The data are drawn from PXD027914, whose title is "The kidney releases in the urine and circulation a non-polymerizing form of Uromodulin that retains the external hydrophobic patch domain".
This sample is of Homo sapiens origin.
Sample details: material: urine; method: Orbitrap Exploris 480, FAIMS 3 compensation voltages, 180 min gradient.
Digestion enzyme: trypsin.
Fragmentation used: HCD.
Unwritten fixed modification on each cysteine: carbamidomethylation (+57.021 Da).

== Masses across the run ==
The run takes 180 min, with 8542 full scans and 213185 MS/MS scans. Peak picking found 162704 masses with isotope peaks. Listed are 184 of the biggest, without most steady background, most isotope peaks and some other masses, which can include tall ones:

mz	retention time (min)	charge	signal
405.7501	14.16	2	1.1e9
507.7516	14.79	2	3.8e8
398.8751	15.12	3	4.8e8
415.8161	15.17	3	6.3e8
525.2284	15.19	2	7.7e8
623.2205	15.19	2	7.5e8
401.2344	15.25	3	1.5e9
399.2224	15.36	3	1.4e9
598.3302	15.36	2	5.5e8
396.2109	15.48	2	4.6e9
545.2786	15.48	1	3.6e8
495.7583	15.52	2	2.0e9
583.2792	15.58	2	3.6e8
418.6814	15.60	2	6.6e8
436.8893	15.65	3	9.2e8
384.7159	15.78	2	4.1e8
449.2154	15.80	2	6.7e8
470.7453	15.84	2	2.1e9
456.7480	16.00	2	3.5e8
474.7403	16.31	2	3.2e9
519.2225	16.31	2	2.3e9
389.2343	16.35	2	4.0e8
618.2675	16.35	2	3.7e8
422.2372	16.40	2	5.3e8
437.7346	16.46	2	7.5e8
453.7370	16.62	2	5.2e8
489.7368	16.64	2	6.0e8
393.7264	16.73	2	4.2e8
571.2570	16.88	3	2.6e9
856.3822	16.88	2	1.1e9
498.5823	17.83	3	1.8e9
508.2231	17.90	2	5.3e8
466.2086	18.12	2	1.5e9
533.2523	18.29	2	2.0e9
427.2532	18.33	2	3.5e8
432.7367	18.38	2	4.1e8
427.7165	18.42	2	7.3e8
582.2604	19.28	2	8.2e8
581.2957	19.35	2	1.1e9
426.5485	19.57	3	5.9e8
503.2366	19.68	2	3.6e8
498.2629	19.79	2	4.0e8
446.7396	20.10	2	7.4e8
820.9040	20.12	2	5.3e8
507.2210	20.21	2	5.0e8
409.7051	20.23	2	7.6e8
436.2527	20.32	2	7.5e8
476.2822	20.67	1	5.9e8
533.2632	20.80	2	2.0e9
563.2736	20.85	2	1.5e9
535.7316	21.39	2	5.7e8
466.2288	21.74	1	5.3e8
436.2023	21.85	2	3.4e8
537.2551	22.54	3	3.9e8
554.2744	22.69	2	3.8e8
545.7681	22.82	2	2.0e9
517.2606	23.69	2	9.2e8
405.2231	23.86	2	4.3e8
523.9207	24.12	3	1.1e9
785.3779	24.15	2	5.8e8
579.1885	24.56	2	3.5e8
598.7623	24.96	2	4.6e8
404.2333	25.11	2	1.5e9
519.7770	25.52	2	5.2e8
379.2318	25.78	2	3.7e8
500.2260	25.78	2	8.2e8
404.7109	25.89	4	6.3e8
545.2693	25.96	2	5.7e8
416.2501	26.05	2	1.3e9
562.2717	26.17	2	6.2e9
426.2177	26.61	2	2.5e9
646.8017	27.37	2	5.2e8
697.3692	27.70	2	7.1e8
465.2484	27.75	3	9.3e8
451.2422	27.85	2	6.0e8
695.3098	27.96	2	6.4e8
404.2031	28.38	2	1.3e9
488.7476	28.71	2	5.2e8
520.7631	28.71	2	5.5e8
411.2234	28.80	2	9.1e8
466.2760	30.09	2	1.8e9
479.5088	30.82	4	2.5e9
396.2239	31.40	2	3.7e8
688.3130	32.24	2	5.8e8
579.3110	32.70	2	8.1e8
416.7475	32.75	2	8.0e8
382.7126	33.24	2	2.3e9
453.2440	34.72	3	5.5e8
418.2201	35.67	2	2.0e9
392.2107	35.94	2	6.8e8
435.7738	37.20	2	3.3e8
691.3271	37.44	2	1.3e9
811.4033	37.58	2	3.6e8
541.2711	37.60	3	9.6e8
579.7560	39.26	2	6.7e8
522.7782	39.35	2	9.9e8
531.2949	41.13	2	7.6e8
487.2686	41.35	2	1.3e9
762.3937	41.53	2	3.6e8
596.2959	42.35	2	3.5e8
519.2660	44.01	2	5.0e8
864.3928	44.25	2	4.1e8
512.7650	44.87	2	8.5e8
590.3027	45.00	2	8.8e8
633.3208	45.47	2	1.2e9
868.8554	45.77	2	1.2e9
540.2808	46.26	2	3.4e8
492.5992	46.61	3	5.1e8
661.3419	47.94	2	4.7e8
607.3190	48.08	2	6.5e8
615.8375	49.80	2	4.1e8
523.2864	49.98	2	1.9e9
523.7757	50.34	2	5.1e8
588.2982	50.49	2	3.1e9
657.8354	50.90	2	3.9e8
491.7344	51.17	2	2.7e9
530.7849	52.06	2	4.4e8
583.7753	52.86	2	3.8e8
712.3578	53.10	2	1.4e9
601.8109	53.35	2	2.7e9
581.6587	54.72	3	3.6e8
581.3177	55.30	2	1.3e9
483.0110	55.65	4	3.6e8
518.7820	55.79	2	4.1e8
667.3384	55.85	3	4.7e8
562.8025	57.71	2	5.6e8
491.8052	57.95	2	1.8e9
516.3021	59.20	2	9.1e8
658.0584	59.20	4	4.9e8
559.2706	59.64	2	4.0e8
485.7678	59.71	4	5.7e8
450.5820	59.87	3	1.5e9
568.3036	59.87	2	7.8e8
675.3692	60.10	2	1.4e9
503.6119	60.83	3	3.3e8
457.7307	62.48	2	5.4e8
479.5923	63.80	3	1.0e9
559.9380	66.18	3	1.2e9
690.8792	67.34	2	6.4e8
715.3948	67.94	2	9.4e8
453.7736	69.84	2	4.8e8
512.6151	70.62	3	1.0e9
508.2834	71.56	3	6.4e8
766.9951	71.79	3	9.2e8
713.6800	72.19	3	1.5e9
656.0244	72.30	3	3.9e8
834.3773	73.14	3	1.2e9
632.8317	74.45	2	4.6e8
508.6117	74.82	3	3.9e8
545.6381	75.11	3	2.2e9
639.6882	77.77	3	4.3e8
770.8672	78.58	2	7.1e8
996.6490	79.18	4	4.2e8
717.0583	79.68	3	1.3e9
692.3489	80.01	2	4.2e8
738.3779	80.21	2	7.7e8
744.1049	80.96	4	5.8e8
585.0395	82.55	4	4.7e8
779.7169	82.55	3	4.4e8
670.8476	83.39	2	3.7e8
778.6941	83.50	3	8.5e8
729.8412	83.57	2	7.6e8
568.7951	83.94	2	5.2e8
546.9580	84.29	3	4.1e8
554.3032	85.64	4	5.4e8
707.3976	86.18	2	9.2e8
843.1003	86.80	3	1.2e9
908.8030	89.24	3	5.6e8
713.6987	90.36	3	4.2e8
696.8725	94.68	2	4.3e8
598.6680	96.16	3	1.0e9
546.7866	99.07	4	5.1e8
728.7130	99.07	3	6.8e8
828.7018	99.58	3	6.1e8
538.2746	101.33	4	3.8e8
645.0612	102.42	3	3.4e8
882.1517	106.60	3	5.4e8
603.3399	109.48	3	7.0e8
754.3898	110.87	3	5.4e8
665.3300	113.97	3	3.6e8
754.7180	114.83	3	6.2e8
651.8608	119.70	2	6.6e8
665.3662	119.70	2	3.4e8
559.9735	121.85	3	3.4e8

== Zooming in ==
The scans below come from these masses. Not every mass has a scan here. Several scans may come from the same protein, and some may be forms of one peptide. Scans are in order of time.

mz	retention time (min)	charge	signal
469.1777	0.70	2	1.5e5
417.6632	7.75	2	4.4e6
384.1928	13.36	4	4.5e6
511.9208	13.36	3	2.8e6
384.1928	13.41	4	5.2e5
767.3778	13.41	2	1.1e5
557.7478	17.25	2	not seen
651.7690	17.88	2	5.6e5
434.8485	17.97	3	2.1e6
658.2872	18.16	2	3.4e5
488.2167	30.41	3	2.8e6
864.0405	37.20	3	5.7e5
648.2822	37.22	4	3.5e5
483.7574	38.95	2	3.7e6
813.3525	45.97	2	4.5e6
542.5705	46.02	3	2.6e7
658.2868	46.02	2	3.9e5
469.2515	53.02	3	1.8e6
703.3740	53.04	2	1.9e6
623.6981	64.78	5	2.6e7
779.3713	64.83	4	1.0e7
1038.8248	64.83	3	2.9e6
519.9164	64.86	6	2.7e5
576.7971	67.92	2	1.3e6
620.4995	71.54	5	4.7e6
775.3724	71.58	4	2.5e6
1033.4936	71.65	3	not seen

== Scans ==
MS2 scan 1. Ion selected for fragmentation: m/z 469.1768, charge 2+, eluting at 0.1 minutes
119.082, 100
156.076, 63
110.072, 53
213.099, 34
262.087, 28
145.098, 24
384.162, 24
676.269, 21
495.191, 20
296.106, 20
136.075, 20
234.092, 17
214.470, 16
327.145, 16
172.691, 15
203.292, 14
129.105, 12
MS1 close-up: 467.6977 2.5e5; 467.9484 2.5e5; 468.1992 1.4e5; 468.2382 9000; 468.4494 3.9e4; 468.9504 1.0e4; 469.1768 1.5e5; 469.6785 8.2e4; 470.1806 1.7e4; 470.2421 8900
Ion assignments: [(156.076, "y1"), (110.072, "immonium H"), (213.099, "y2"), (262.087, "b2"), (384.162, "y4"), (676.269, "y6"), (495.191, "y5-H2O"), (136.075, "immonium Y"), (234.092, "a2"), (327.145, "y3")]
First choice: TCYEGNGH [99%]
From: Urokinase-type plasminogen activator (PLAU, P00749)

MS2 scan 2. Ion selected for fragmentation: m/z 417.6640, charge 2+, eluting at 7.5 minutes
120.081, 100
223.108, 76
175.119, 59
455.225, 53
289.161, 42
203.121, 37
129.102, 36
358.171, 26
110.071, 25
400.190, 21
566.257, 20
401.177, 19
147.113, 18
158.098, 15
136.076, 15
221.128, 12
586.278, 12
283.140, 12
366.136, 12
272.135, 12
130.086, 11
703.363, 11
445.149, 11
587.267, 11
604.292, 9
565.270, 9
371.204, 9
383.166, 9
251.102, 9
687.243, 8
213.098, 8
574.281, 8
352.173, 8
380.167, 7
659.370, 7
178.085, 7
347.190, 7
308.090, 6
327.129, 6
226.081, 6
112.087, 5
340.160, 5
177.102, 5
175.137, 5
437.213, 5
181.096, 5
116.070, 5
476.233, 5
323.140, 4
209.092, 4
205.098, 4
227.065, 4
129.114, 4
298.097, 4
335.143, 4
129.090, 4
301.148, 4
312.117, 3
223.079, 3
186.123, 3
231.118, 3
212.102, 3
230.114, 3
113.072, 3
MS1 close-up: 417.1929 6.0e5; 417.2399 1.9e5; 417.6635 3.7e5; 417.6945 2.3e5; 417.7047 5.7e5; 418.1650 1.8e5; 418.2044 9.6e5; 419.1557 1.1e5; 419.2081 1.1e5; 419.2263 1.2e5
Ion assignments: [(120.081, "immonium F"), (110.071, "immonium H"), (445.149, "y3"), (687.243, "y6"), (308.090, "y2"), (177.102, "a2"), (205.098, "b2")]
First choice: FGGQHCE [40%]
From: Urokinase-type plasminogen activator (PLAU, P00749), if the peptide is right

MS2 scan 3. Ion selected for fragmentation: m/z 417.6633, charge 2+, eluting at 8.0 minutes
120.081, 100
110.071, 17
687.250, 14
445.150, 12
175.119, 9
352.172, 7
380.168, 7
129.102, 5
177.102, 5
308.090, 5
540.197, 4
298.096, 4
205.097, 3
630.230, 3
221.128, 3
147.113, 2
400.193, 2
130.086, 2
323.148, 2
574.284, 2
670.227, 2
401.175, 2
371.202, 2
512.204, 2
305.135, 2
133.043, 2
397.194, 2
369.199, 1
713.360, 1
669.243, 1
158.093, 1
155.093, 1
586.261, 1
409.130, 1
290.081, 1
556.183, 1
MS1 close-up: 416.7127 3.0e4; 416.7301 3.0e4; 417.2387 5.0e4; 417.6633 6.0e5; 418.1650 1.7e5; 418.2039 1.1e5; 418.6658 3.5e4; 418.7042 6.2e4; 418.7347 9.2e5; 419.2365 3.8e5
Ion assignments: [(120.081, "immonium F"), (110.071, "immonium H"), (687.250, "y6"), (445.150, "y3"), (380.168, "internal GGQH"), (177.102, "a2"), (308.090, "y2"), (298.096, "internal HC"), (205.097, "b2"), (630.230, "y5"), (323.148, "internal GQH"), (133.043, "immonium C(cam)"), (290.081, "y2-H2O"), (556.183, "y4-NH3")]
First choice: FGGQHCE [95%]
From: Urokinase-type plasminogen activator (PLAU, P00749)

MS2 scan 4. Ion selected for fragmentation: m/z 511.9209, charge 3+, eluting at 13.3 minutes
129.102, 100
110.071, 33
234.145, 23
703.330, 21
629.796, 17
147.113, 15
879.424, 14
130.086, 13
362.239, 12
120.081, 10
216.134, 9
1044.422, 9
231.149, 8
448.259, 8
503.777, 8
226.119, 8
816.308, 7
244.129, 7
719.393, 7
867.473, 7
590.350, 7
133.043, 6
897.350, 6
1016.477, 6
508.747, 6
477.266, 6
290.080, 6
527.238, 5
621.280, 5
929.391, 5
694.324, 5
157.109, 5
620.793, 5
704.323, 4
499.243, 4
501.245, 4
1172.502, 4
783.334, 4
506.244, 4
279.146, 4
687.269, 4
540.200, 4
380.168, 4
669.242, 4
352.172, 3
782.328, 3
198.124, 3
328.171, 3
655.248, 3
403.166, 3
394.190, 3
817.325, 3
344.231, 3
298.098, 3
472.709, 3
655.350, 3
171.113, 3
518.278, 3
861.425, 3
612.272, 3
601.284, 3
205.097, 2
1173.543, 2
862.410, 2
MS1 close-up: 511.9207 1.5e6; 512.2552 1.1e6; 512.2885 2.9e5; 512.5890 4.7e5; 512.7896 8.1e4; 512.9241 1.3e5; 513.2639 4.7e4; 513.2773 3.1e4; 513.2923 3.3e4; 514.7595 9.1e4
Ion assignments: [(129.102, "y1-H2O"), (110.071, "immonium H"), (234.145, "y2"), (703.330, "y12^2+"), (629.796, "y11^2+"), (147.113, "y1"), (879.424, "y7"), (130.086, "y1-NH3"), (362.239, "y3"), (120.081, "immonium F"), (216.134, "y2-H2O"), (244.129, "internal DK"), (719.393, "y6"), (590.350, "y5"), (133.043, "immonium C(cam)"), (1016.477, "y8"), (508.747, "y8^2+"), (477.266, "y4"), (290.080, "internal CE"), (621.280, "y11-NH3^2+"), (694.324, "b12^2+"), (620.793, "y11-H2O^2+"), (501.245, "b5-NH3"), (506.244, "parent-NH3^3+"), (380.168, "internal GGQH"), (328.171, "b6^2+"), (403.166, "internal CEI"), (344.231, "y3-H2O"), (298.098, "internal HC"), (472.709, "b8^2+"), (601.284, "y10^2+"), (205.097, "internal FG")]
First choice: KFGGQHCEIDKSK [99%]
From: Urokinase-type plasminogen activator (PLAU, P00749)

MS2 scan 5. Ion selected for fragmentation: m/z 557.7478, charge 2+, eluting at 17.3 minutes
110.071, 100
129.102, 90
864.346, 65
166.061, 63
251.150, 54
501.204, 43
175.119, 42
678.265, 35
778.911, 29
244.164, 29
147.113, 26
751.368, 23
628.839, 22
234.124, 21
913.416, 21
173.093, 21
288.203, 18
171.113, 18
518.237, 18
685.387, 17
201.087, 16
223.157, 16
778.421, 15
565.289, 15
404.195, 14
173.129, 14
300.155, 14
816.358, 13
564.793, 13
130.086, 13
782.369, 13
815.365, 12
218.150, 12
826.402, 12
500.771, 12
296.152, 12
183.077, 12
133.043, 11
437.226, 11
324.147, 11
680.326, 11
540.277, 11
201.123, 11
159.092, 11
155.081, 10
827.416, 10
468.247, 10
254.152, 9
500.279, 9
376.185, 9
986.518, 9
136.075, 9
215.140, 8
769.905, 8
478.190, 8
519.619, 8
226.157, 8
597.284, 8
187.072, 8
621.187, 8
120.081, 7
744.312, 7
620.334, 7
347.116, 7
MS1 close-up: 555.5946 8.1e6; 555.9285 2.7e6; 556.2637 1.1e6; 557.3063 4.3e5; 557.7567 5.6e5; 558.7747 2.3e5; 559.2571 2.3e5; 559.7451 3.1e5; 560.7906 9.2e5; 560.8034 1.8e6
Ion assignments: [(110.071, "immonium H"), (129.102, "y1-H2O"), (864.346, "y6"), (251.150, "b2"), (501.204, "y7^2+"), (678.265, "y5"), (244.164, "y2"), (147.113, "y1"), (518.237, "y4"), (223.157, "a2"), (404.195, "y3"), (130.086, "y1-NH3"), (133.043, "immonium C(cam)"), (437.226, "b3"), (159.092, "immonium W"), (621.187, "internal WCNC")]
First choice: IHWCNCPK [99%]
From: Urokinase-type plasminogen activator (PLAU, P00749)

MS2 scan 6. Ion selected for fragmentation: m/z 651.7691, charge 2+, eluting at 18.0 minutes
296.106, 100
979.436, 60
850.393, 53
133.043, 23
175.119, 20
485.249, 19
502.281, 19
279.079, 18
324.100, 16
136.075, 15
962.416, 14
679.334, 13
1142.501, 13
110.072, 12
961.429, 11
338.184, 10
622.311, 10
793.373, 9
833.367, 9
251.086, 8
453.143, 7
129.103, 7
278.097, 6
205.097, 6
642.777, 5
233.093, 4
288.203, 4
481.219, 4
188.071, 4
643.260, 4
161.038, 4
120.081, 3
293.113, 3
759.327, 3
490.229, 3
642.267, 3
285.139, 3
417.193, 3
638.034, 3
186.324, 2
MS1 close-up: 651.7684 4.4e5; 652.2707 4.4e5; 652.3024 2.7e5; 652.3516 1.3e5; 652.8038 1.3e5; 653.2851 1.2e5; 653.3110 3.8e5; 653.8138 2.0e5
Ion assignments: [(296.106, "a2"), (979.436, "y8"), (850.393, "y7"), (133.043, "a1"), (175.119, "y1"), (485.249, "y3"), (324.100, "b2"), (136.075, "immonium Y"), (962.416, "y8-NH3"), (679.334, "y5"), (1142.501, "y9"), (110.072, "immonium H"), (961.429, "y8-H2O"), (338.184, "y2"), (622.311, "y4"), (793.373, "y6"), (833.367, "y7-NH3"), (453.143, "b3"), (481.219, "y8-H2O^2+"), (643.260, "parent-NH3^2+"), (120.081, "immonium F"), (293.113, "internal YE"), (490.229, "y8^2+")]
First choice: CYEGNGHFYR [99%]
From: Urokinase-type plasminogen activator (PLAU, P00749)

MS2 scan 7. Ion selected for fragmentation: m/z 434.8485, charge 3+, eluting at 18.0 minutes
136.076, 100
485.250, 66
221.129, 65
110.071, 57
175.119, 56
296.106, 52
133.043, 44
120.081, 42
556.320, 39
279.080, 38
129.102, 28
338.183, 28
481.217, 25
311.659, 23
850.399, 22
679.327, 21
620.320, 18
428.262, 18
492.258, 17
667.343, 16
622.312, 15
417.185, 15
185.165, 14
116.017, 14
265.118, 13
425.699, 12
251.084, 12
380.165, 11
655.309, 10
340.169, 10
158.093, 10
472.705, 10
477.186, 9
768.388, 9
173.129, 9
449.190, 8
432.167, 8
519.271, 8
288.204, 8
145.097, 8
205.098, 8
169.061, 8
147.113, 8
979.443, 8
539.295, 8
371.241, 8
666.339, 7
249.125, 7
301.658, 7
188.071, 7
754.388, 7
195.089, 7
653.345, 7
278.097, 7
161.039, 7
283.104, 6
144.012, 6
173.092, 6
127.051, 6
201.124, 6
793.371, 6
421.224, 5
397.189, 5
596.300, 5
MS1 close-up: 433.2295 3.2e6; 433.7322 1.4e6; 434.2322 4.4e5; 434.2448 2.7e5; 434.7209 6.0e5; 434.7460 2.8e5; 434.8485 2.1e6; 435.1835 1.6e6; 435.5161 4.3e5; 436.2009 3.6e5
Same neutral mass as scan 6, at another charge and at about the same time. Shared peaks include that scan's y1, y2, y3, y4, y5, y6, y7 and y8.
Ion assignments: [(136.076, "immonium Y"), (485.250, "y3"), (110.071, "immonium H"), (175.119, "y1"), (296.106, "a2"), (133.043, "a1"), (120.081, "immonium F"), (338.183, "y2"), (481.217, "y8-H2O^2+"), (311.659, "y4^2+"), (850.399, "y7"), (679.327, "y5"), (622.312, "y4"), (417.185, "y7-NH3^2+"), (425.699, "y7^2+"), (340.169, "y5^2+"), (158.093, "y1-NH3"), (979.443, "y8"), (195.089, "internal GH"), (793.371, "y6"), (397.189, "y6^2+")]
First choice: CYEGNGHFYR [99%]
From: Urokinase-type plasminogen activator (PLAU, P00749)

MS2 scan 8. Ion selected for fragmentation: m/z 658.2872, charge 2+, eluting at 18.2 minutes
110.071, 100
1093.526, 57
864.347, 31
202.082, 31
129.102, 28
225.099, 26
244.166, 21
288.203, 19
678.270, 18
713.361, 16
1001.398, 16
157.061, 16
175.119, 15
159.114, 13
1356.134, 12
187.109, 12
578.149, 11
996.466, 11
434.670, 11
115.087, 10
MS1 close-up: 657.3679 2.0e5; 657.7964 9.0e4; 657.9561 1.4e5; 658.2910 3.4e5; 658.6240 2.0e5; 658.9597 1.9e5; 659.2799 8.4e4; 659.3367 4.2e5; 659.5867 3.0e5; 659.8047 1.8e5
Against scan 5, this peptide measures about 201.08 Da heavier. The peaks in common include scan 5's y2, y5 and y6.
Ion assignments: [(110.071, "immonium H"), (864.347, "y6"), (202.082, "b2"), (129.102, "y1-H2O"), (244.166, "y2"), (678.270, "y5"), (1001.398, "y7")]
First choice: SNIHWCNCPK [99%]
From: Urokinase-type plasminogen activator (PLAU, P00749)

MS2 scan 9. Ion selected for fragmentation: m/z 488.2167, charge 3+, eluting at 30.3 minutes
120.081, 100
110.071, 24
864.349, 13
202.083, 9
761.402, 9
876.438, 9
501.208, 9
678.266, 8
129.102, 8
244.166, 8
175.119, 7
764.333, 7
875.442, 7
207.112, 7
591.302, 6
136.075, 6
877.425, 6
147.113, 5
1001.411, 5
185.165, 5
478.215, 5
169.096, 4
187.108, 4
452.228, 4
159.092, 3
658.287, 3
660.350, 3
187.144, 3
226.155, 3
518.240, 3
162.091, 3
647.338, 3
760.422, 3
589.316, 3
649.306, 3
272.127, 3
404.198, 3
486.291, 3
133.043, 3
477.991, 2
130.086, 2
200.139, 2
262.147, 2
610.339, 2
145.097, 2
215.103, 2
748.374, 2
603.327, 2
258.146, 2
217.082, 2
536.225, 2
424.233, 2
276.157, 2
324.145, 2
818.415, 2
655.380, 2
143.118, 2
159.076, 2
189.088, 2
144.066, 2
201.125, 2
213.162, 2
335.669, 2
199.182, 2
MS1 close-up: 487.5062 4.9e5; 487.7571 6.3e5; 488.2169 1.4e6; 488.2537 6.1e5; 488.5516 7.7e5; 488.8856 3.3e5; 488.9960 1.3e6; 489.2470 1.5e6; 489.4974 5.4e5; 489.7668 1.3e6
Against scan 8, the neutral mass is about 147.07 Da heavier. Shared peaks include scan 8's y2, y5, y6 and y7.
Ion assignments: [(120.081, "immonium F"), (110.071, "immonium H"), (864.349, "y6"), (202.083, "internal SN"), (501.208, "y7^2+"), (678.266, "y5"), (129.102, "y1-H2O"), (244.166, "y2"), (207.112, "a2"), (147.113, "y1"), (1001.411, "y7"), (452.228, "internal SNIH"), (159.092, "immonium W"), (658.287, "y10^2+"), (226.155, "y2-H2O"), (518.240, "y4"), (404.198, "y3"), (133.043, "immonium C(cam)"), (130.086, "y1-NH3"), (324.145, "internal HW")]
First choice: FSNIHWCNCPK [99%]
From: Urokinase-type plasminogen activator (PLAU, P00749)

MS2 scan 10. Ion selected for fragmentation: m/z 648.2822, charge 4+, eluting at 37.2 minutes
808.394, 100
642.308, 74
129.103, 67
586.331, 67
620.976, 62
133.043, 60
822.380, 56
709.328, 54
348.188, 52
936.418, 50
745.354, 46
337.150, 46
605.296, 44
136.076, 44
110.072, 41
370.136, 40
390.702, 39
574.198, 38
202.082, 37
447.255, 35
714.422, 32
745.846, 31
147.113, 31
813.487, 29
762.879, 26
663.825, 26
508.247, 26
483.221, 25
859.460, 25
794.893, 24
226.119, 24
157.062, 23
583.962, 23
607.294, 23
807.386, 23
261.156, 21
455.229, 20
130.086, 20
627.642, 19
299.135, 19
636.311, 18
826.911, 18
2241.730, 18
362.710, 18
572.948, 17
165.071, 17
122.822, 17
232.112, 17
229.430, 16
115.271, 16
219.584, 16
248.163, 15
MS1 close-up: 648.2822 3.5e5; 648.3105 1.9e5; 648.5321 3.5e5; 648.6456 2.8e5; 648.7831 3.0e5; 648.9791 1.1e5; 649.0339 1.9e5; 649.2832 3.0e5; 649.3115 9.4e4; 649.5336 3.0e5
Ion assignments: [(808.394, "b7"), (129.103, "y1-H2O"), (133.043, "immonium C(cam)"), (822.380, "y8"), (709.328, "b6"), (348.188, "y3"), (936.418, "y9"), (110.072, "immonium H"), (202.082, "b2"), (447.255, "y4"), (147.113, "y1"), (607.294, "y5"), (261.156, "y2"), (130.086, "y1-NH3"), (299.135, "internal PSN")]
First choice: SNELHQVPSNCDCLNGGTCVSNK [90%]
From: Urokinase-type plasminogen activator (PLAU, P00749)

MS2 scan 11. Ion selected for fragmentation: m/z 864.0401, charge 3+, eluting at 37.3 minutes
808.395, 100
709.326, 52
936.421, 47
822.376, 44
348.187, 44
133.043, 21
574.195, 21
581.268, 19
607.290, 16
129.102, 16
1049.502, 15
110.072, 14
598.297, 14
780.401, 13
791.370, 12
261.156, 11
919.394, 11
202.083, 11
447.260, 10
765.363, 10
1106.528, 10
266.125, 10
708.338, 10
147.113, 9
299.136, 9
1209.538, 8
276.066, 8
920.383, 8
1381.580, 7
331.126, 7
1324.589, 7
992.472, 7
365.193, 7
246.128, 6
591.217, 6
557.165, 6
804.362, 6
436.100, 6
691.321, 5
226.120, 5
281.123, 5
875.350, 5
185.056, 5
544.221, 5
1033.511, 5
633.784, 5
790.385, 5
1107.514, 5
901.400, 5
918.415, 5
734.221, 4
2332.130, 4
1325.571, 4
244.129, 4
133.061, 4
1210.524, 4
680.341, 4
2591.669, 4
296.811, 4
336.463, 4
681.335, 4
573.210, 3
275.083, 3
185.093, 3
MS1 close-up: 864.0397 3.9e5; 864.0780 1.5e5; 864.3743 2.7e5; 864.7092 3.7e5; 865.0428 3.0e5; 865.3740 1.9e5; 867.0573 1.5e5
Same neutral mass as scan 10, at another charge and at about the same time. The peaks in common include scan 10's b7, y1, y2, y3, y4, y5, y8 and y9.
Ion assignments: [(808.395, "b7"), (709.326, "b6"), (936.421, "y9"), (822.376, "y8"), (348.187, "y3"), (133.043, "immonium C(cam)"), (574.195, "internal PSNCD"), (581.268, "b5"), (607.290, "y5"), (129.102, "y1-H2O"), (1049.502, "y10"), (110.072, "immonium H"), (780.401, "a7"), (791.370, "b7-NH3"), (261.156, "y2"), (919.394, "y9-NH3"), (202.083, "b2"), (447.260, "y4"), (765.363, "y7"), (1106.528, "b10"), (266.125, "internal HQ"), (708.338, "y6"), (147.113, "y1"), (299.136, "internal PSN"), (1209.538, "y11"), (276.066, "internal CD"), (1381.580, "b12"), (331.126, "b3"), (992.472, "b9"), (365.193, "internal HQV"), (804.362, "y8-H2O"), (436.100, "internal CDC"), (691.321, "b6-H2O"), (281.123, "internal PSN-H2O"), (185.056, "b2-NH3"), (633.784, "b11^2+"), (790.385, "b7-H2O"), (918.415, "y9-H2O"), (734.221, "internal PSNCDC"), (244.129, "y2-NH3"), (681.335, "a6"), (275.083, "internal NC"), (185.093, "internal PS")]
First choice: SNELHQVPSNCDCLNGGTCVSNK [99%]
From: Urokinase-type plasminogen activator (PLAU, P00749)

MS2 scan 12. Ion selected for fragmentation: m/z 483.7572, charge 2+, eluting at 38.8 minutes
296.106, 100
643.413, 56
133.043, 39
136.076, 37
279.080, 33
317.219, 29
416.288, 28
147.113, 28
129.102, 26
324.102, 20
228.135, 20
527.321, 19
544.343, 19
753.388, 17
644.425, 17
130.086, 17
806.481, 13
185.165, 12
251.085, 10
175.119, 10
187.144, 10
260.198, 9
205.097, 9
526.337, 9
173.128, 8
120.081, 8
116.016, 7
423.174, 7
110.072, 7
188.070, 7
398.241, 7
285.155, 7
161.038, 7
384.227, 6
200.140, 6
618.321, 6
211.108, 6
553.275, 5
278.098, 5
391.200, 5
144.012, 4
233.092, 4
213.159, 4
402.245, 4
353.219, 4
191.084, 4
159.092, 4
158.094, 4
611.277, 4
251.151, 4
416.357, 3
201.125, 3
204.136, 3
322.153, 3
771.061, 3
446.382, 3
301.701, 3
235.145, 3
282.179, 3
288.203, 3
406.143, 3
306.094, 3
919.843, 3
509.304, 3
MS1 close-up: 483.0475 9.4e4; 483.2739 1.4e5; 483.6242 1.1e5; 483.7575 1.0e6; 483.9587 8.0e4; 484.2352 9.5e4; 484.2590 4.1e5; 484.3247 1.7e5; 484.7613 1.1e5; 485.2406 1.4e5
Ion assignments: [(296.106, "a2"), (643.413, "y6"), (133.043, "a1"), (136.076, "immonium Y"), (317.219, "y3"), (416.288, "y4"), (147.113, "y1"), (129.102, "y1-H2O"), (324.102, "b2"), (228.135, "internal VQ"), (527.321, "y5-NH3"), (544.343, "y5"), (130.086, "y1-NH3"), (806.481, "y7"), (260.198, "y2"), (423.174, "b3"), (398.241, "internal QVGL"), (285.155, "internal QVG"), (384.227, "internal VQVG"), (200.140, "internal VQ-CO"), (391.200, "internal YVQ"), (306.094, "b2-H2O")]
First choice: CYVQVGLK [99%]
From: Urokinase-type plasminogen activator (PLAU, P00749)

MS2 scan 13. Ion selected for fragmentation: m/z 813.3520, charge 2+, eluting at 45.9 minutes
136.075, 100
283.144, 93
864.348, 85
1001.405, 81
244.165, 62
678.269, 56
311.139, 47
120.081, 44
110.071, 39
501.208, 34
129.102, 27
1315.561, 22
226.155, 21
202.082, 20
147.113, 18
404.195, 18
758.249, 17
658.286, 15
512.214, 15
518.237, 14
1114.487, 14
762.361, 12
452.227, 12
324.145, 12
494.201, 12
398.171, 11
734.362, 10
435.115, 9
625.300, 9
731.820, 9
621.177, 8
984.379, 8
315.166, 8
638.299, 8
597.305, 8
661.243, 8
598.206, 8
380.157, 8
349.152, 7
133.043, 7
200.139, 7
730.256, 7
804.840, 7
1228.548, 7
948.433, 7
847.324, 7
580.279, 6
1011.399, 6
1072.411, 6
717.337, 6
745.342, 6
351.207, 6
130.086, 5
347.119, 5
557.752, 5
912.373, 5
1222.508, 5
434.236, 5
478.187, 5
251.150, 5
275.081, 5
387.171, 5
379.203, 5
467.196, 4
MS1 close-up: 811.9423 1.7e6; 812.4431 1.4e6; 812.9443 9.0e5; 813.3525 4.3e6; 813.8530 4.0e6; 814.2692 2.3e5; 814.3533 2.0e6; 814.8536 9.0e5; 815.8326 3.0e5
Compared with scan 9, the neutral mass is about 163.06 Da heavier. The peaks in common include scan 9's y2, y3, y4, y5, y6, y7, y7^2+ and y10^2+.
Ion assignments: [(136.075, "immonium Y"), (283.144, "a2"), (864.348, "y6"), (1001.405, "y7"), (244.165, "y2"), (678.269, "y5"), (311.139, "b2"), (120.081, "immonium F"), (110.071, "immonium H"), (501.208, "y7^2+"), (129.102, "y1-H2O"), (1315.561, "y10"), (226.155, "y2-H2O"), (202.082, "internal SN"), (147.113, "y1"), (404.195, "y3"), (658.286, "y10^2+"), (512.214, "b4"), (518.237, "y4"), (1114.487, "y8"), (762.361, "b6"), (452.227, "internal SNIH"), (324.145, "internal HW"), (494.201, "b4-H2O"), (398.171, "b3"), (734.362, "a6"), (625.300, "b5"), (731.820, "y11^2+"), (984.379, "y7-NH3"), (315.166, "internal SNI"), (597.305, "a5"), (661.243, "y5-NH3"), (380.157, "b3-H2O"), (349.152, "internal FSN"), (133.043, "immonium C(cam)"), (804.840, "parent-NH3^2+"), (948.433, "b7"), (847.324, "y6-NH3"), (130.086, "y1-NH3"), (347.119, "internal WC"), (557.752, "y8^2+"), (1222.508, "b9"), (251.150, "internal IH"), (275.081, "internal CN"), (387.171, "y3-NH3")]
First choice: YFSNIHWCNCPK [99%]
From: Urokinase-type plasminogen activator (PLAU, P00749)

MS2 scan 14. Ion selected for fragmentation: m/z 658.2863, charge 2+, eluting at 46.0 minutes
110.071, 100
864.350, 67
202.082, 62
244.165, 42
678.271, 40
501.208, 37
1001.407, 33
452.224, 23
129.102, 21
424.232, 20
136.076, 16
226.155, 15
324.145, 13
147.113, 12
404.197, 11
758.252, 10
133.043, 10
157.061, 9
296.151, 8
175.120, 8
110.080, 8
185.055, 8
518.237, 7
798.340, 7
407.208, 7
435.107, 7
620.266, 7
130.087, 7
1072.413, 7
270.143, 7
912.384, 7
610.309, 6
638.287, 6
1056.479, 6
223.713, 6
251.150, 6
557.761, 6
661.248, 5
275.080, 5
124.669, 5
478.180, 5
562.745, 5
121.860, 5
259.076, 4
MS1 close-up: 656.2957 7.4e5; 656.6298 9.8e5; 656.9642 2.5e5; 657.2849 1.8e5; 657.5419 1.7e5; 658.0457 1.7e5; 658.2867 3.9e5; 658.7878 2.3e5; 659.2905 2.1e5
Same precursor as scan 8, but 28 min later. Shared peaks include that scan's b2, y2, y5, y6 and y7.
Ion assignments: [(110.071, "immonium H"), (864.350, "y6"), (202.082, "b2"), (244.165, "y2"), (678.271, "y5"), (501.208, "y7^2+"), (1001.407, "y7"), (452.224, "b4"), (129.102, "y1-H2O"), (424.232, "a4"), (226.155, "y2-H2O"), (324.145, "internal HW"), (147.113, "y1"), (404.197, "y3"), (133.043, "immonium C(cam)"), (296.151, "internal HW-CO"), (185.055, "b2-NH3"), (518.237, "y4"), (798.340, "b6"), (130.087, "y1-NH3"), (1072.413, "b8"), (912.384, "b7"), (251.150, "internal IH"), (661.248, "y5-NH3"), (275.080, "internal CN")]
First choice: SNIHWCNCPK [99%]
From: Urokinase-type plasminogen activator (PLAU, P00749)

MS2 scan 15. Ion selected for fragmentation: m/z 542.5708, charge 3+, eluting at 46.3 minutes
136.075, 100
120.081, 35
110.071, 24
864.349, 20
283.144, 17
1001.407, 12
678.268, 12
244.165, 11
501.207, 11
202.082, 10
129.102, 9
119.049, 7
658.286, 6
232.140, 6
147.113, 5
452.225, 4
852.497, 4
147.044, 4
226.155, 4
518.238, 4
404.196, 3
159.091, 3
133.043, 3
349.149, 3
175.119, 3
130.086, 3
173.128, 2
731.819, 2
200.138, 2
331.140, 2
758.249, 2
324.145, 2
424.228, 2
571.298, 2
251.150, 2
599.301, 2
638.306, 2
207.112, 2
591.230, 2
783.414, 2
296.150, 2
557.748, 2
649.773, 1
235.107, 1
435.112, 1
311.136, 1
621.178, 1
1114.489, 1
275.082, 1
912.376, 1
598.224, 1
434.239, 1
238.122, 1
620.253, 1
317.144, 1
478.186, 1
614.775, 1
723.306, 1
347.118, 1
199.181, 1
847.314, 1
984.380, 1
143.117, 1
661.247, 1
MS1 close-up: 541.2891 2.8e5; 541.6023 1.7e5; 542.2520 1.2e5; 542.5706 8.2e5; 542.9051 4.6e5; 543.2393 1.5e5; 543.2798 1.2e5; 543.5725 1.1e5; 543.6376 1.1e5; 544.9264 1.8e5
The same neutral mass as scan 13, at another charge and at about the same time. Shared peaks include scan 13's y5, y6, y7, y7^2+, y8, y8^2+, y10^2+ and y11^2+.
Ion assignments: [(136.075, "immonium Y"), (120.081, "immonium F"), (110.071, "immonium H"), (864.349, "y6"), (283.144, "a2"), (1001.407, "y7"), (678.268, "y5"), (244.165, "y2"), (501.207, "y7^2+"), (202.082, "internal SN"), (129.102, "y1-H2O"), (658.286, "y10^2+"), (147.113, "y1"), (452.225, "internal SNIH"), (226.155, "y2-H2O"), (518.238, "y4"), (404.196, "y3"), (159.091, "immonium W"), (133.043, "immonium C(cam)"), (349.149, "internal FSN"), (130.086, "y1-NH3"), (731.819, "y11^2+"), (331.140, "internal FSN-H2O"), (324.145, "internal HW"), (251.150, "internal IH"), (207.112, "internal FS-CO"), (296.150, "internal HW-CO"), (557.748, "y8^2+"), (649.773, "y10-NH3^2+"), (235.107, "internal FS"), (435.112, "internal CNC"), (311.136, "b2"), (1114.489, "y8"), (275.082, "internal CN"), (614.775, "y9^2+"), (723.306, "y11-NH3^2+"), (347.118, "internal WC"), (847.314, "y6-NH3"), (984.380, "y7-NH3"), (661.247, "y5-NH3")]
First choice: YFSNIHWCNCPK [99%]
From: Urokinase-type plasminogen activator (PLAU, P00749)

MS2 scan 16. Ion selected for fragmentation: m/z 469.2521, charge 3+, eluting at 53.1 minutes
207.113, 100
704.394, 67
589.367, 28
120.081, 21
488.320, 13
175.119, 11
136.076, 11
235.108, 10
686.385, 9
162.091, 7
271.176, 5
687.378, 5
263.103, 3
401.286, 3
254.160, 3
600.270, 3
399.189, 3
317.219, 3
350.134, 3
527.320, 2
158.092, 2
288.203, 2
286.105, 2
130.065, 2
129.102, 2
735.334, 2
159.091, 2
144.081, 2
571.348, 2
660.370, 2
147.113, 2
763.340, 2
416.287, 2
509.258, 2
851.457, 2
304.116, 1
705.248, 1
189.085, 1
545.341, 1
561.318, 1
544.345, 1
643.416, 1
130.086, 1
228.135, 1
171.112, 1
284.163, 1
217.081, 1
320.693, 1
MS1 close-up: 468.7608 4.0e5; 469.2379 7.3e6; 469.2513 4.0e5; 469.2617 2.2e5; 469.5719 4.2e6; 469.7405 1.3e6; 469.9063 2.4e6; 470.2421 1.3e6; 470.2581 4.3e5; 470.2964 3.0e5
Compared with scan 12, this peptide measures about 439.23 Da heavier. Shared peaks include scan 12's y1, y3, y4, y5 and y6. Moved by the same mass: scan 12's b2 to 763.340 (b5 here).
Ion assignments: [(136.076, "immonium Y"), (254.160, "b2"), (600.270, "b4"), (317.219, "y3"), (527.320, "y5-NH3"), (129.102, "y1-H2O"), (159.091, "immonium W"), (147.113, "y1"), (763.340, "b5"), (416.287, "y4"), (544.345, "y5"), (643.416, "y6"), (130.086, "y1-NH3")]
First choice: RPWCYVQVGLK [90%]
From: Urokinase-type plasminogen activator (PLAU, P00749)
Likely also present: SFDTSLIR/2 at m/z 469.75, with y1 175.119, b2 235.108, y2 288.203, b3 350.134, y3 401.286, y4 488.320, y5 589.367, y6 704.394, y7 851.457

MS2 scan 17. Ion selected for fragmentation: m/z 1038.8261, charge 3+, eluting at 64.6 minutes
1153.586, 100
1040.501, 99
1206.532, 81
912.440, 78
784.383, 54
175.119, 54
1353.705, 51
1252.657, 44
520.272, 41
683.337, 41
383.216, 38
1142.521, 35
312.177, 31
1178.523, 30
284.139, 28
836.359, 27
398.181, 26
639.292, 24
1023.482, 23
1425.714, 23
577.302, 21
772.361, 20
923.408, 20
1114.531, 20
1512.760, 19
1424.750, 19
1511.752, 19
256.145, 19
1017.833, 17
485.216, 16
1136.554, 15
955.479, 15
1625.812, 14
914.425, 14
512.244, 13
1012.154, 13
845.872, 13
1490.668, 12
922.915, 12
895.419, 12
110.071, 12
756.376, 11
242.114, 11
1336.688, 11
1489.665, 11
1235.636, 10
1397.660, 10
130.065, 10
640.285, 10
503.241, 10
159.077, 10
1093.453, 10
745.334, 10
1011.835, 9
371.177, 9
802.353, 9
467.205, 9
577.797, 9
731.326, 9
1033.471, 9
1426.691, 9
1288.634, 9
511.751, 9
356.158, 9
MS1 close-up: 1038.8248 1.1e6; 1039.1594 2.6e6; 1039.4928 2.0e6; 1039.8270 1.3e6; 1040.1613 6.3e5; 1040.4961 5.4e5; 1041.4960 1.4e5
Ion assignments: [(1153.586, "y9"), (1040.501, "y8"), (1206.532, "b11"), (912.440, "y7"), (784.383, "y6"), (175.119, "y1"), (1353.705, "y11"), (1252.657, "y10"), (520.272, "y4"), (683.337, "y5"), (383.216, "y3"), (1142.521, "b11-CH4SO"), (312.177, "y2"), (1178.523, "a11"), (284.139, "internal PW"), (836.359, "b8"), (398.181, "internal PWN"), (1023.482, "y8-NH3"), (577.302, "y9^2+"), (772.361, "b8-CH4SO"), (923.408, "b17-NH3^2+"), (1512.760, "y13 iso1"), (1424.750, "y12"), (1511.752, "y13"), (256.145, "internal PW-CO"), (485.216, "internal PWNS"), (1136.554, "y9-NH3"), (1625.812, "y14"), (512.244, "y8-NH3^2+"), (845.872, "b15^2+"), (1490.668, "b13 iso1"), (922.915, "b17-H2O^2+"), (895.419, "y7-NH3"), (110.071, "immonium H"), (242.114, "b3-H2O"), (1336.688, "y11-NH3"), (1489.665, "b13"), (1235.636, "y10-NH3"), (503.241, "y4-NH3"), (159.077, "b2"), (1093.453, "b10"), (745.334, "b13^2+"), (371.177, "internal PCL"), (802.353, "b14^2+"), (467.205, "b9^2+"), (511.751, "y8-H2O^2+")]
First choice: ASTDTM(+15.99)GRPCLPWNSATVLQQTYHAHR [99%]
From: Urokinase-type plasminogen activator (PLAU, P00749)

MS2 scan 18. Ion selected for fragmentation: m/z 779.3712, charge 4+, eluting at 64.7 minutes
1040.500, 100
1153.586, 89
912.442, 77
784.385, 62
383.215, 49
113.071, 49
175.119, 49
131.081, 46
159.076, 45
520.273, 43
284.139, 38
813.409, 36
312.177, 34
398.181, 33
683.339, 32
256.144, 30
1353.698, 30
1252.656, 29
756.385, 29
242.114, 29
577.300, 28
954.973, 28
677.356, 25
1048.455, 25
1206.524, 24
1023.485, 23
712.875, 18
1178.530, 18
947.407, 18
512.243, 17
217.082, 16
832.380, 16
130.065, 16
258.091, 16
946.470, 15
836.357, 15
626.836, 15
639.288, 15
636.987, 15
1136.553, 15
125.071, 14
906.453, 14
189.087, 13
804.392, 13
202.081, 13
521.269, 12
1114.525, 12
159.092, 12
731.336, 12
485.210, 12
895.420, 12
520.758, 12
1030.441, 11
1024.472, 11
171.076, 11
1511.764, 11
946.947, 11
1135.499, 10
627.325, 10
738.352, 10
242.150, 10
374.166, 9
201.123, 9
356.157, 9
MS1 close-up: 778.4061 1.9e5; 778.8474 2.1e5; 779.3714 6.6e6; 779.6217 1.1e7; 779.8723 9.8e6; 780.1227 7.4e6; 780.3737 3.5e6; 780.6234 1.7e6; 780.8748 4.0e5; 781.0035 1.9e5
The same neutral mass as scan 17, at another charge and at about the same time. Recurring here: scan 17's y6, y7, y8, y9, y9^2+, y10, y11 and y13.
Ion assignments: [(1040.500, "y8"), (1153.586, "y9"), (912.442, "y7"), (784.385, "y6"), (383.215, "y3"), (175.119, "y1"), (131.081, "a2"), (159.076, "b2"), (520.273, "y4"), (284.139, "internal PW"), (813.409, "y14^2+"), (312.177, "y2"), (398.181, "internal PWN"), (683.339, "y5"), (256.144, "internal PW-CO"), (1353.698, "y11"), (1252.656, "y10"), (756.385, "y13^2+"), (242.114, "b3-H2O"), (577.300, "y9^2+"), (954.973, "y16^2+"), (677.356, "y11^2+"), (1206.524, "b11"), (1023.485, "y8-NH3"), (712.875, "y12^2+"), (1178.530, "a11"), (512.243, "y8-NH3^2+"), (217.082, "internal TD"), (258.091, "internal PC"), (946.470, "y16-NH3^2+"), (836.357, "b8"), (626.836, "y10^2+"), (636.987, "y16^3+"), (1136.553, "y9-NH3"), (906.453, "y15^2+"), (189.087, "internal ST"), (202.081, "internal NS"), (159.092, "immonium W"), (895.420, "y7-NH3"), (520.758, "y8^2+"), (171.076, "internal ST-H2O"), (1511.764, "y13"), (242.150, "internal LQ"), (374.166, "internal NSAT"), (201.123, "internal TV")]
First choice: ASTDTM(+15.99)GRPCLPWNSATVLQQTYHAHR [99%]
From: Urokinase-type plasminogen activator (PLAU, P00749)

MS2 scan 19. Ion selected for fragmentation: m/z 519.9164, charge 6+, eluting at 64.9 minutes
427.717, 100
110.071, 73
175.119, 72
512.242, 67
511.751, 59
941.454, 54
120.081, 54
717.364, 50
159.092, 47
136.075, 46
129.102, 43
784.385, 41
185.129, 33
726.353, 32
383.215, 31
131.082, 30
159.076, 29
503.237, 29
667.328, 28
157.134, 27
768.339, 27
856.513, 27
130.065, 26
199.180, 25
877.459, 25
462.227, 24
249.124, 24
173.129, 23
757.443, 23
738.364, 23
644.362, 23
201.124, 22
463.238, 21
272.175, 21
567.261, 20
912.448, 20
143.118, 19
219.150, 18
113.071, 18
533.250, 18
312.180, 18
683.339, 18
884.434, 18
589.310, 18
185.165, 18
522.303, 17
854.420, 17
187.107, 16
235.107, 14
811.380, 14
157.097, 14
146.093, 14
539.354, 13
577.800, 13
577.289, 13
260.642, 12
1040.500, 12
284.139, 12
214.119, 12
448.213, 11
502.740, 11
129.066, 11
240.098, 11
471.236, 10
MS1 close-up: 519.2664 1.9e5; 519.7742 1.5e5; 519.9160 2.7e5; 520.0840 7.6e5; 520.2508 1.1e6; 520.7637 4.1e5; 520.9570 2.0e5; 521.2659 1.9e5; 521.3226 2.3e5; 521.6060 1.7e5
Same neutral mass as scan 18, at another charge and at about the same time. Shared peaks include that scan's b2, y1, y2, y3, y5, y6, y7 and y8.
Ion assignments: [(110.071, "immonium H"), (175.119, "y1"), (512.242, "y8-NH3^2+"), (511.751, "y8-H2O^2+"), (159.092, "immonium W"), (136.075, "immonium Y"), (784.385, "y6"), (383.215, "y3"), (131.082, "a2"), (159.076, "b2"), (912.448, "y7"), (312.180, "y2"), (683.339, "y5"), (260.642, "y4^2+"), (1040.500, "y8"), (448.213, "y7-NH3^2+")]
First choice: ASTDTM(+15.99)GRPCLPWNSATVLQQTYHAHR [90%]
From: Urokinase-type plasminogen activator (PLAU, P00749)

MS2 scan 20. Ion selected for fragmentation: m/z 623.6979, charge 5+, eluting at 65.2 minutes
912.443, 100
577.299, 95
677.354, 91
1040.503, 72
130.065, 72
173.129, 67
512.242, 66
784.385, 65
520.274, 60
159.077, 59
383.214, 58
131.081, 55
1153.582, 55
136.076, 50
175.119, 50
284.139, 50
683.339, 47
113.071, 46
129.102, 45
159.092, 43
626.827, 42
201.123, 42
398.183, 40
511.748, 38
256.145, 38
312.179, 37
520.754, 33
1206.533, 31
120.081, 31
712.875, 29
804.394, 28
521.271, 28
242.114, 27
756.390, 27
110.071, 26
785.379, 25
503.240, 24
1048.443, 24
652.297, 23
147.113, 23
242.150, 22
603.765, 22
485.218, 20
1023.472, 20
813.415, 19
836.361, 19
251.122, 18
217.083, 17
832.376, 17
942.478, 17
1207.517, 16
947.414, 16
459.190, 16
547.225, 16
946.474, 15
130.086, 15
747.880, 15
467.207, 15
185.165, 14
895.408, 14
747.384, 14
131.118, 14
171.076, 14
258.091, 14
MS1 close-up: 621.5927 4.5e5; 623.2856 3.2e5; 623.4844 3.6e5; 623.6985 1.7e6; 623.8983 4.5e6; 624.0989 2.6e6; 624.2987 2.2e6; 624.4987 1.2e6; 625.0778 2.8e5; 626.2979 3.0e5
The same neutral mass as scan 19, in a different charge state and at about the same time. Shared peaks include scan 19's b2, y1, y2, y3, y5, y6, y7 and y8.
Ion assignments: [(912.443, "y7"), (577.299, "y9^2+"), (677.354, "y11^2+"), (1040.503, "y8"), (173.129, "internal TV-CO"), (512.242, "y8-NH3^2+"), (784.385, "y6"), (520.274, "y4"), (159.077, "b2"), (383.214, "y3"), (131.081, "a2"), (1153.582, "y9"), (136.076, "immonium Y"), (175.119, "y1"), (284.139, "internal PW"), (683.339, "y5"), (159.092, "immonium W"), (626.827, "y10^2+"), (201.123, "internal TV"), (398.183, "internal PWN"), (511.748, "y8-H2O^2+"), (256.145, "internal PW-CO"), (312.179, "y2"), (520.754, "y8^2+"), (1206.533, "b11"), (712.875, "y12^2+"), (242.114, "b3-H2O"), (756.390, "y13^2+"), (110.071, "immonium H"), (652.297, "b12^2+"), (242.150, "internal LQ"), (603.765, "b11^2+"), (485.218, "internal PWNS"), (1023.472, "y8-NH3"), (813.415, "y14^2+"), (836.361, "b8"), (217.083, "internal TD"), (547.225, "b10^2+"), (946.474, "y16-NH3^2+"), (747.880, "y13-NH3^2+"), (467.207, "b9^2+"), (895.408, "y7-NH3"), (747.384, "y13-H2O^2+"), (258.091, "internal PC")]
First choice: ASTDTM(+15.99)GRPCLPWNSATVLQQTYHAHR [99%]
From: Urokinase-type plasminogen activator (PLAU, P00749)

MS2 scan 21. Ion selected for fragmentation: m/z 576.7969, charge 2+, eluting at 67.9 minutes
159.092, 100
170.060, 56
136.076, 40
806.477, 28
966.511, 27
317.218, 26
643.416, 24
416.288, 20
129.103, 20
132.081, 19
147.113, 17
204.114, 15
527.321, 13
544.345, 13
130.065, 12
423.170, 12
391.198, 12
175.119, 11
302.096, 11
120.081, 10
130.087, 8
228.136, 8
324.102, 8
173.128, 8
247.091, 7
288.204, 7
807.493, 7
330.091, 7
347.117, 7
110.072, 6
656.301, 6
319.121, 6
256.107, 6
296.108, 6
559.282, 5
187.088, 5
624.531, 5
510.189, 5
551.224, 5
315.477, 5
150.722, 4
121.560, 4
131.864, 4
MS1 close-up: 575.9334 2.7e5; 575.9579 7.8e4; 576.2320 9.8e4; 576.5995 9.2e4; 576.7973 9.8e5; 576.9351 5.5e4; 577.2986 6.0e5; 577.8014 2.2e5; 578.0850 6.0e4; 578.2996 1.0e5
Against scan 12, the neutral mass is about 186.08 Da heavier. Recurring here: scan 12's y1, y3, y4, y5, y6 and y7. Shifted by that mass: that scan's b2 to 510.189 (b3 here).
Ion assignments: [(159.092, "immonium W"), (136.076, "immonium Y"), (806.477, "y7"), (966.511, "y8"), (317.218, "y3"), (643.416, "y6"), (416.288, "y4"), (129.103, "y1-H2O"), (147.113, "y1"), (527.321, "y5-NH3"), (544.345, "y5"), (423.170, "internal CYV"), (391.198, "internal YVQ"), (130.087, "y1-NH3"), (228.136, "internal VQ"), (324.102, "internal CY"), (347.117, "b2"), (319.121, "a2"), (296.108, "internal CY-CO"), (510.189, "b3")]
First choice: WCYVQVGLK [99%]
From: Urokinase-type plasminogen activator (PLAU, P00749)

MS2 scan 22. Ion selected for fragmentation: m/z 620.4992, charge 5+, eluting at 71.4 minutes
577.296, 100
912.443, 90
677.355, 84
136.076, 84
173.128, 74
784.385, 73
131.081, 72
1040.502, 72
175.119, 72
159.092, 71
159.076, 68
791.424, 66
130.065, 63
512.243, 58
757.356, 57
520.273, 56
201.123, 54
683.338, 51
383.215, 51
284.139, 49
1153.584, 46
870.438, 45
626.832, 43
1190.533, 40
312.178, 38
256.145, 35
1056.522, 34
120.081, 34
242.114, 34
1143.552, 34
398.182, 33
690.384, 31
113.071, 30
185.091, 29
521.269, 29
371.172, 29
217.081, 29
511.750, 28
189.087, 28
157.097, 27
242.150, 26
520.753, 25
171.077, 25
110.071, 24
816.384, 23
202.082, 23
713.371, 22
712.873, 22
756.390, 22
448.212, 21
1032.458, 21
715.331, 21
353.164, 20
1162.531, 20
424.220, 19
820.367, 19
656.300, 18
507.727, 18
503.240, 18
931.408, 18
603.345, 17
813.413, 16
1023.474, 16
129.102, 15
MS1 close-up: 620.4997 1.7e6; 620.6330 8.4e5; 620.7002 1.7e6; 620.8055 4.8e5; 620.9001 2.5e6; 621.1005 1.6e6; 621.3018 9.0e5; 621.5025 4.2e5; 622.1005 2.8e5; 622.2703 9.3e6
Relative to scan 20, this peptide measures about 15.99 Da lighter. Recurring here: scan 20's y8^2+, y9, y9^2+, y10^2+, y11^2+, y12^2+, y13^2+ and y14^2+. Shifted by that mass: that scan's b8 to 820.367, b11 to 1190.533.
Ion assignments: [(577.296, "y9^2+"), (912.443, "y7"), (677.355, "y11^2+"), (136.076, "immonium Y"), (173.128, "internal TV-CO"), (784.385, "y6"), (131.081, "a2"), (1040.502, "y8"), (175.119, "y1"), (159.092, "immonium W"), (159.076, "b2"), (512.243, "y8-NH3^2+"), (520.273, "y4"), (201.123, "internal TV"), (683.338, "y5"), (383.215, "y3"), (284.139, "internal PW"), (1153.584, "y9"), (626.832, "y10^2+"), (1190.533, "b11"), (312.178, "y2"), (256.145, "internal PW-CO"), (242.114, "b3-H2O"), (398.182, "internal PWN"), (371.172, "internal PCL"), (217.081, "internal TD"), (511.750, "y8-H2O^2+"), (189.087, "internal ST"), (242.150, "internal LQ"), (520.753, "y8^2+"), (171.077, "internal ST-H2O"), (110.071, "immonium H"), (202.082, "internal NS"), (713.371, "y12^2+ iso1"), (712.873, "y12^2+"), (756.390, "y13^2+"), (448.212, "y7-NH3^2+"), (1162.531, "a11"), (820.367, "b8"), (813.413, "y14^2+"), (1023.474, "y8-NH3")]
First choice: ASTDTMGRPCLPWNSATVLQQTYHAHR [99%]
From: Urokinase-type plasminogen activator (PLAU, P00749)

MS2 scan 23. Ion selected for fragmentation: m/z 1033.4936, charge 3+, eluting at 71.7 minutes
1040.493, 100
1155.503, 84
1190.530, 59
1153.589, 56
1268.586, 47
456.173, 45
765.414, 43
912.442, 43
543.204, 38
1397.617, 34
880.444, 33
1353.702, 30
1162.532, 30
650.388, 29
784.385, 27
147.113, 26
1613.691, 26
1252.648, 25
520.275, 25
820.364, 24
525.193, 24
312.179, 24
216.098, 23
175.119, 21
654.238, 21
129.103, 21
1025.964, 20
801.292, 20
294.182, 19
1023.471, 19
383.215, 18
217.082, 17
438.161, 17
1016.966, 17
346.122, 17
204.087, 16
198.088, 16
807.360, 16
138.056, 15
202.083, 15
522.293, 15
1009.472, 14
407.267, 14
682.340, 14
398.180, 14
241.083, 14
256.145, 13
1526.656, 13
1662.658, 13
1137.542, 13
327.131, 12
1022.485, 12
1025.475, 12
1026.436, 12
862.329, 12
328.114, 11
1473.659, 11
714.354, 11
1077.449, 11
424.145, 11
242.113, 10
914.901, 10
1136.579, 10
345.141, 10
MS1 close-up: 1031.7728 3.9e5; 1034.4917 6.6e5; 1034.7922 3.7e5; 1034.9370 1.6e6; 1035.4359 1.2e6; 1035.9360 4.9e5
Same neutral mass as scan 22, at another charge and at about the same time. Recurring here: scan 22's y1, y2, y3, y4, y6, y7, y8 and y9.
Ion assignments: [(1040.493, "y8"), (1190.530, "b11"), (1153.589, "y9"), (912.442, "y7"), (1353.702, "y11"), (1162.532, "a11"), (784.385, "y6"), (1252.648, "y10"), (520.275, "y4"), (820.364, "b8"), (312.179, "y2"), (175.119, "y1"), (1023.471, "y8-NH3"), (383.215, "y3"), (398.180, "internal PWN"), (1022.485, "y8-H2O"), (1473.659, "b13"), (1077.449, "b10"), (242.113, "b3-H2O"), (914.901, "b17-H2O^2+")]
First choice: ASTDTMGRPCLPWNSATVLQQTYHAHR [99%]
From: Urokinase-type plasminogen activator (PLAU, P00749)

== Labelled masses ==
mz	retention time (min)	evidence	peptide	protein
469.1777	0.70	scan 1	TCYEGNGH	PLAU
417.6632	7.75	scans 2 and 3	FGGQHCE	PLAU
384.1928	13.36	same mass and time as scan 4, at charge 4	KFGGQHCEIDKSK	PLAU
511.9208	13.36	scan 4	KFGGQHCEIDKSK	PLAU
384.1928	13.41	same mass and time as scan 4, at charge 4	KFGGQHCEIDKSK	PLAU
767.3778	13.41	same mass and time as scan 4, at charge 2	KFGGQHCEIDKSK	PLAU
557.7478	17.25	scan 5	IHWCNCPK	PLAU
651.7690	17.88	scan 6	CYEGNGHFYR	PLAU
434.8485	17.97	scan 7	CYEGNGHFYR	PLAU
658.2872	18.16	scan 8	SNIHWCNCPK	PLAU
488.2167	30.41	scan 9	FSNIHWCNCPK	PLAU
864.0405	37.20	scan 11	SNELHQVPSNCDCLNGGTCVSNK	PLAU
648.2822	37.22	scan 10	SNELHQVPSNCDCLNGGTCVSNK	PLAU
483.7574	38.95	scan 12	CYVQVGLK	PLAU
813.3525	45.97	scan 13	YFSNIHWCNCPK	PLAU
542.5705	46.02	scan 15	YFSNIHWCNCPK	PLAU
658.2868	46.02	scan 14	SNIHWCNCPK	PLAU
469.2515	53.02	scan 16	RPWCYVQVGLK	PLAU
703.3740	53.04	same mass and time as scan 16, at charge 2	RPWCYVQVGLK	PLAU
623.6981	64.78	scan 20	ASTDTM(+15.99)GRPCLPWNSATVLQQTYHAHR	PLAU
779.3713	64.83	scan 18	ASTDTM(+15.99)GRPCLPWNSATVLQQTYHAHR	PLAU
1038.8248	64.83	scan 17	ASTDTM(+15.99)GRPCLPWNSATVLQQTYHAHR	PLAU
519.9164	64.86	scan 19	ASTDTM(+15.99)GRPCLPWNSATVLQQTYHAHR	PLAU
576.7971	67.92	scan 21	WCYVQVGLK	PLAU
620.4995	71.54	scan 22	ASTDTMGRPCLPWNSATVLQQTYHAHR	PLAU
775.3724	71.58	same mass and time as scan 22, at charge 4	ASTDTMGRPCLPWNSATVLQQTYHAHR	PLAU
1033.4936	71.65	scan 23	ASTDTMGRPCLPWNSATVLQQTYHAHR	PLAU

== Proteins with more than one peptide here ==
- Scans 1, 3, 4, 5, 6, 7, 8, 9, 10, 11, 12, 13, 14, 15, 16, 17, 18, 19, 20, 21, 22 and 23: 13 peptides of Urokinase-type plasminogen activator (PLAU, P00749). These scans cover residues 21-79, 82-108 and 130-140 of its 431 residues. Scan 2 may belong here too.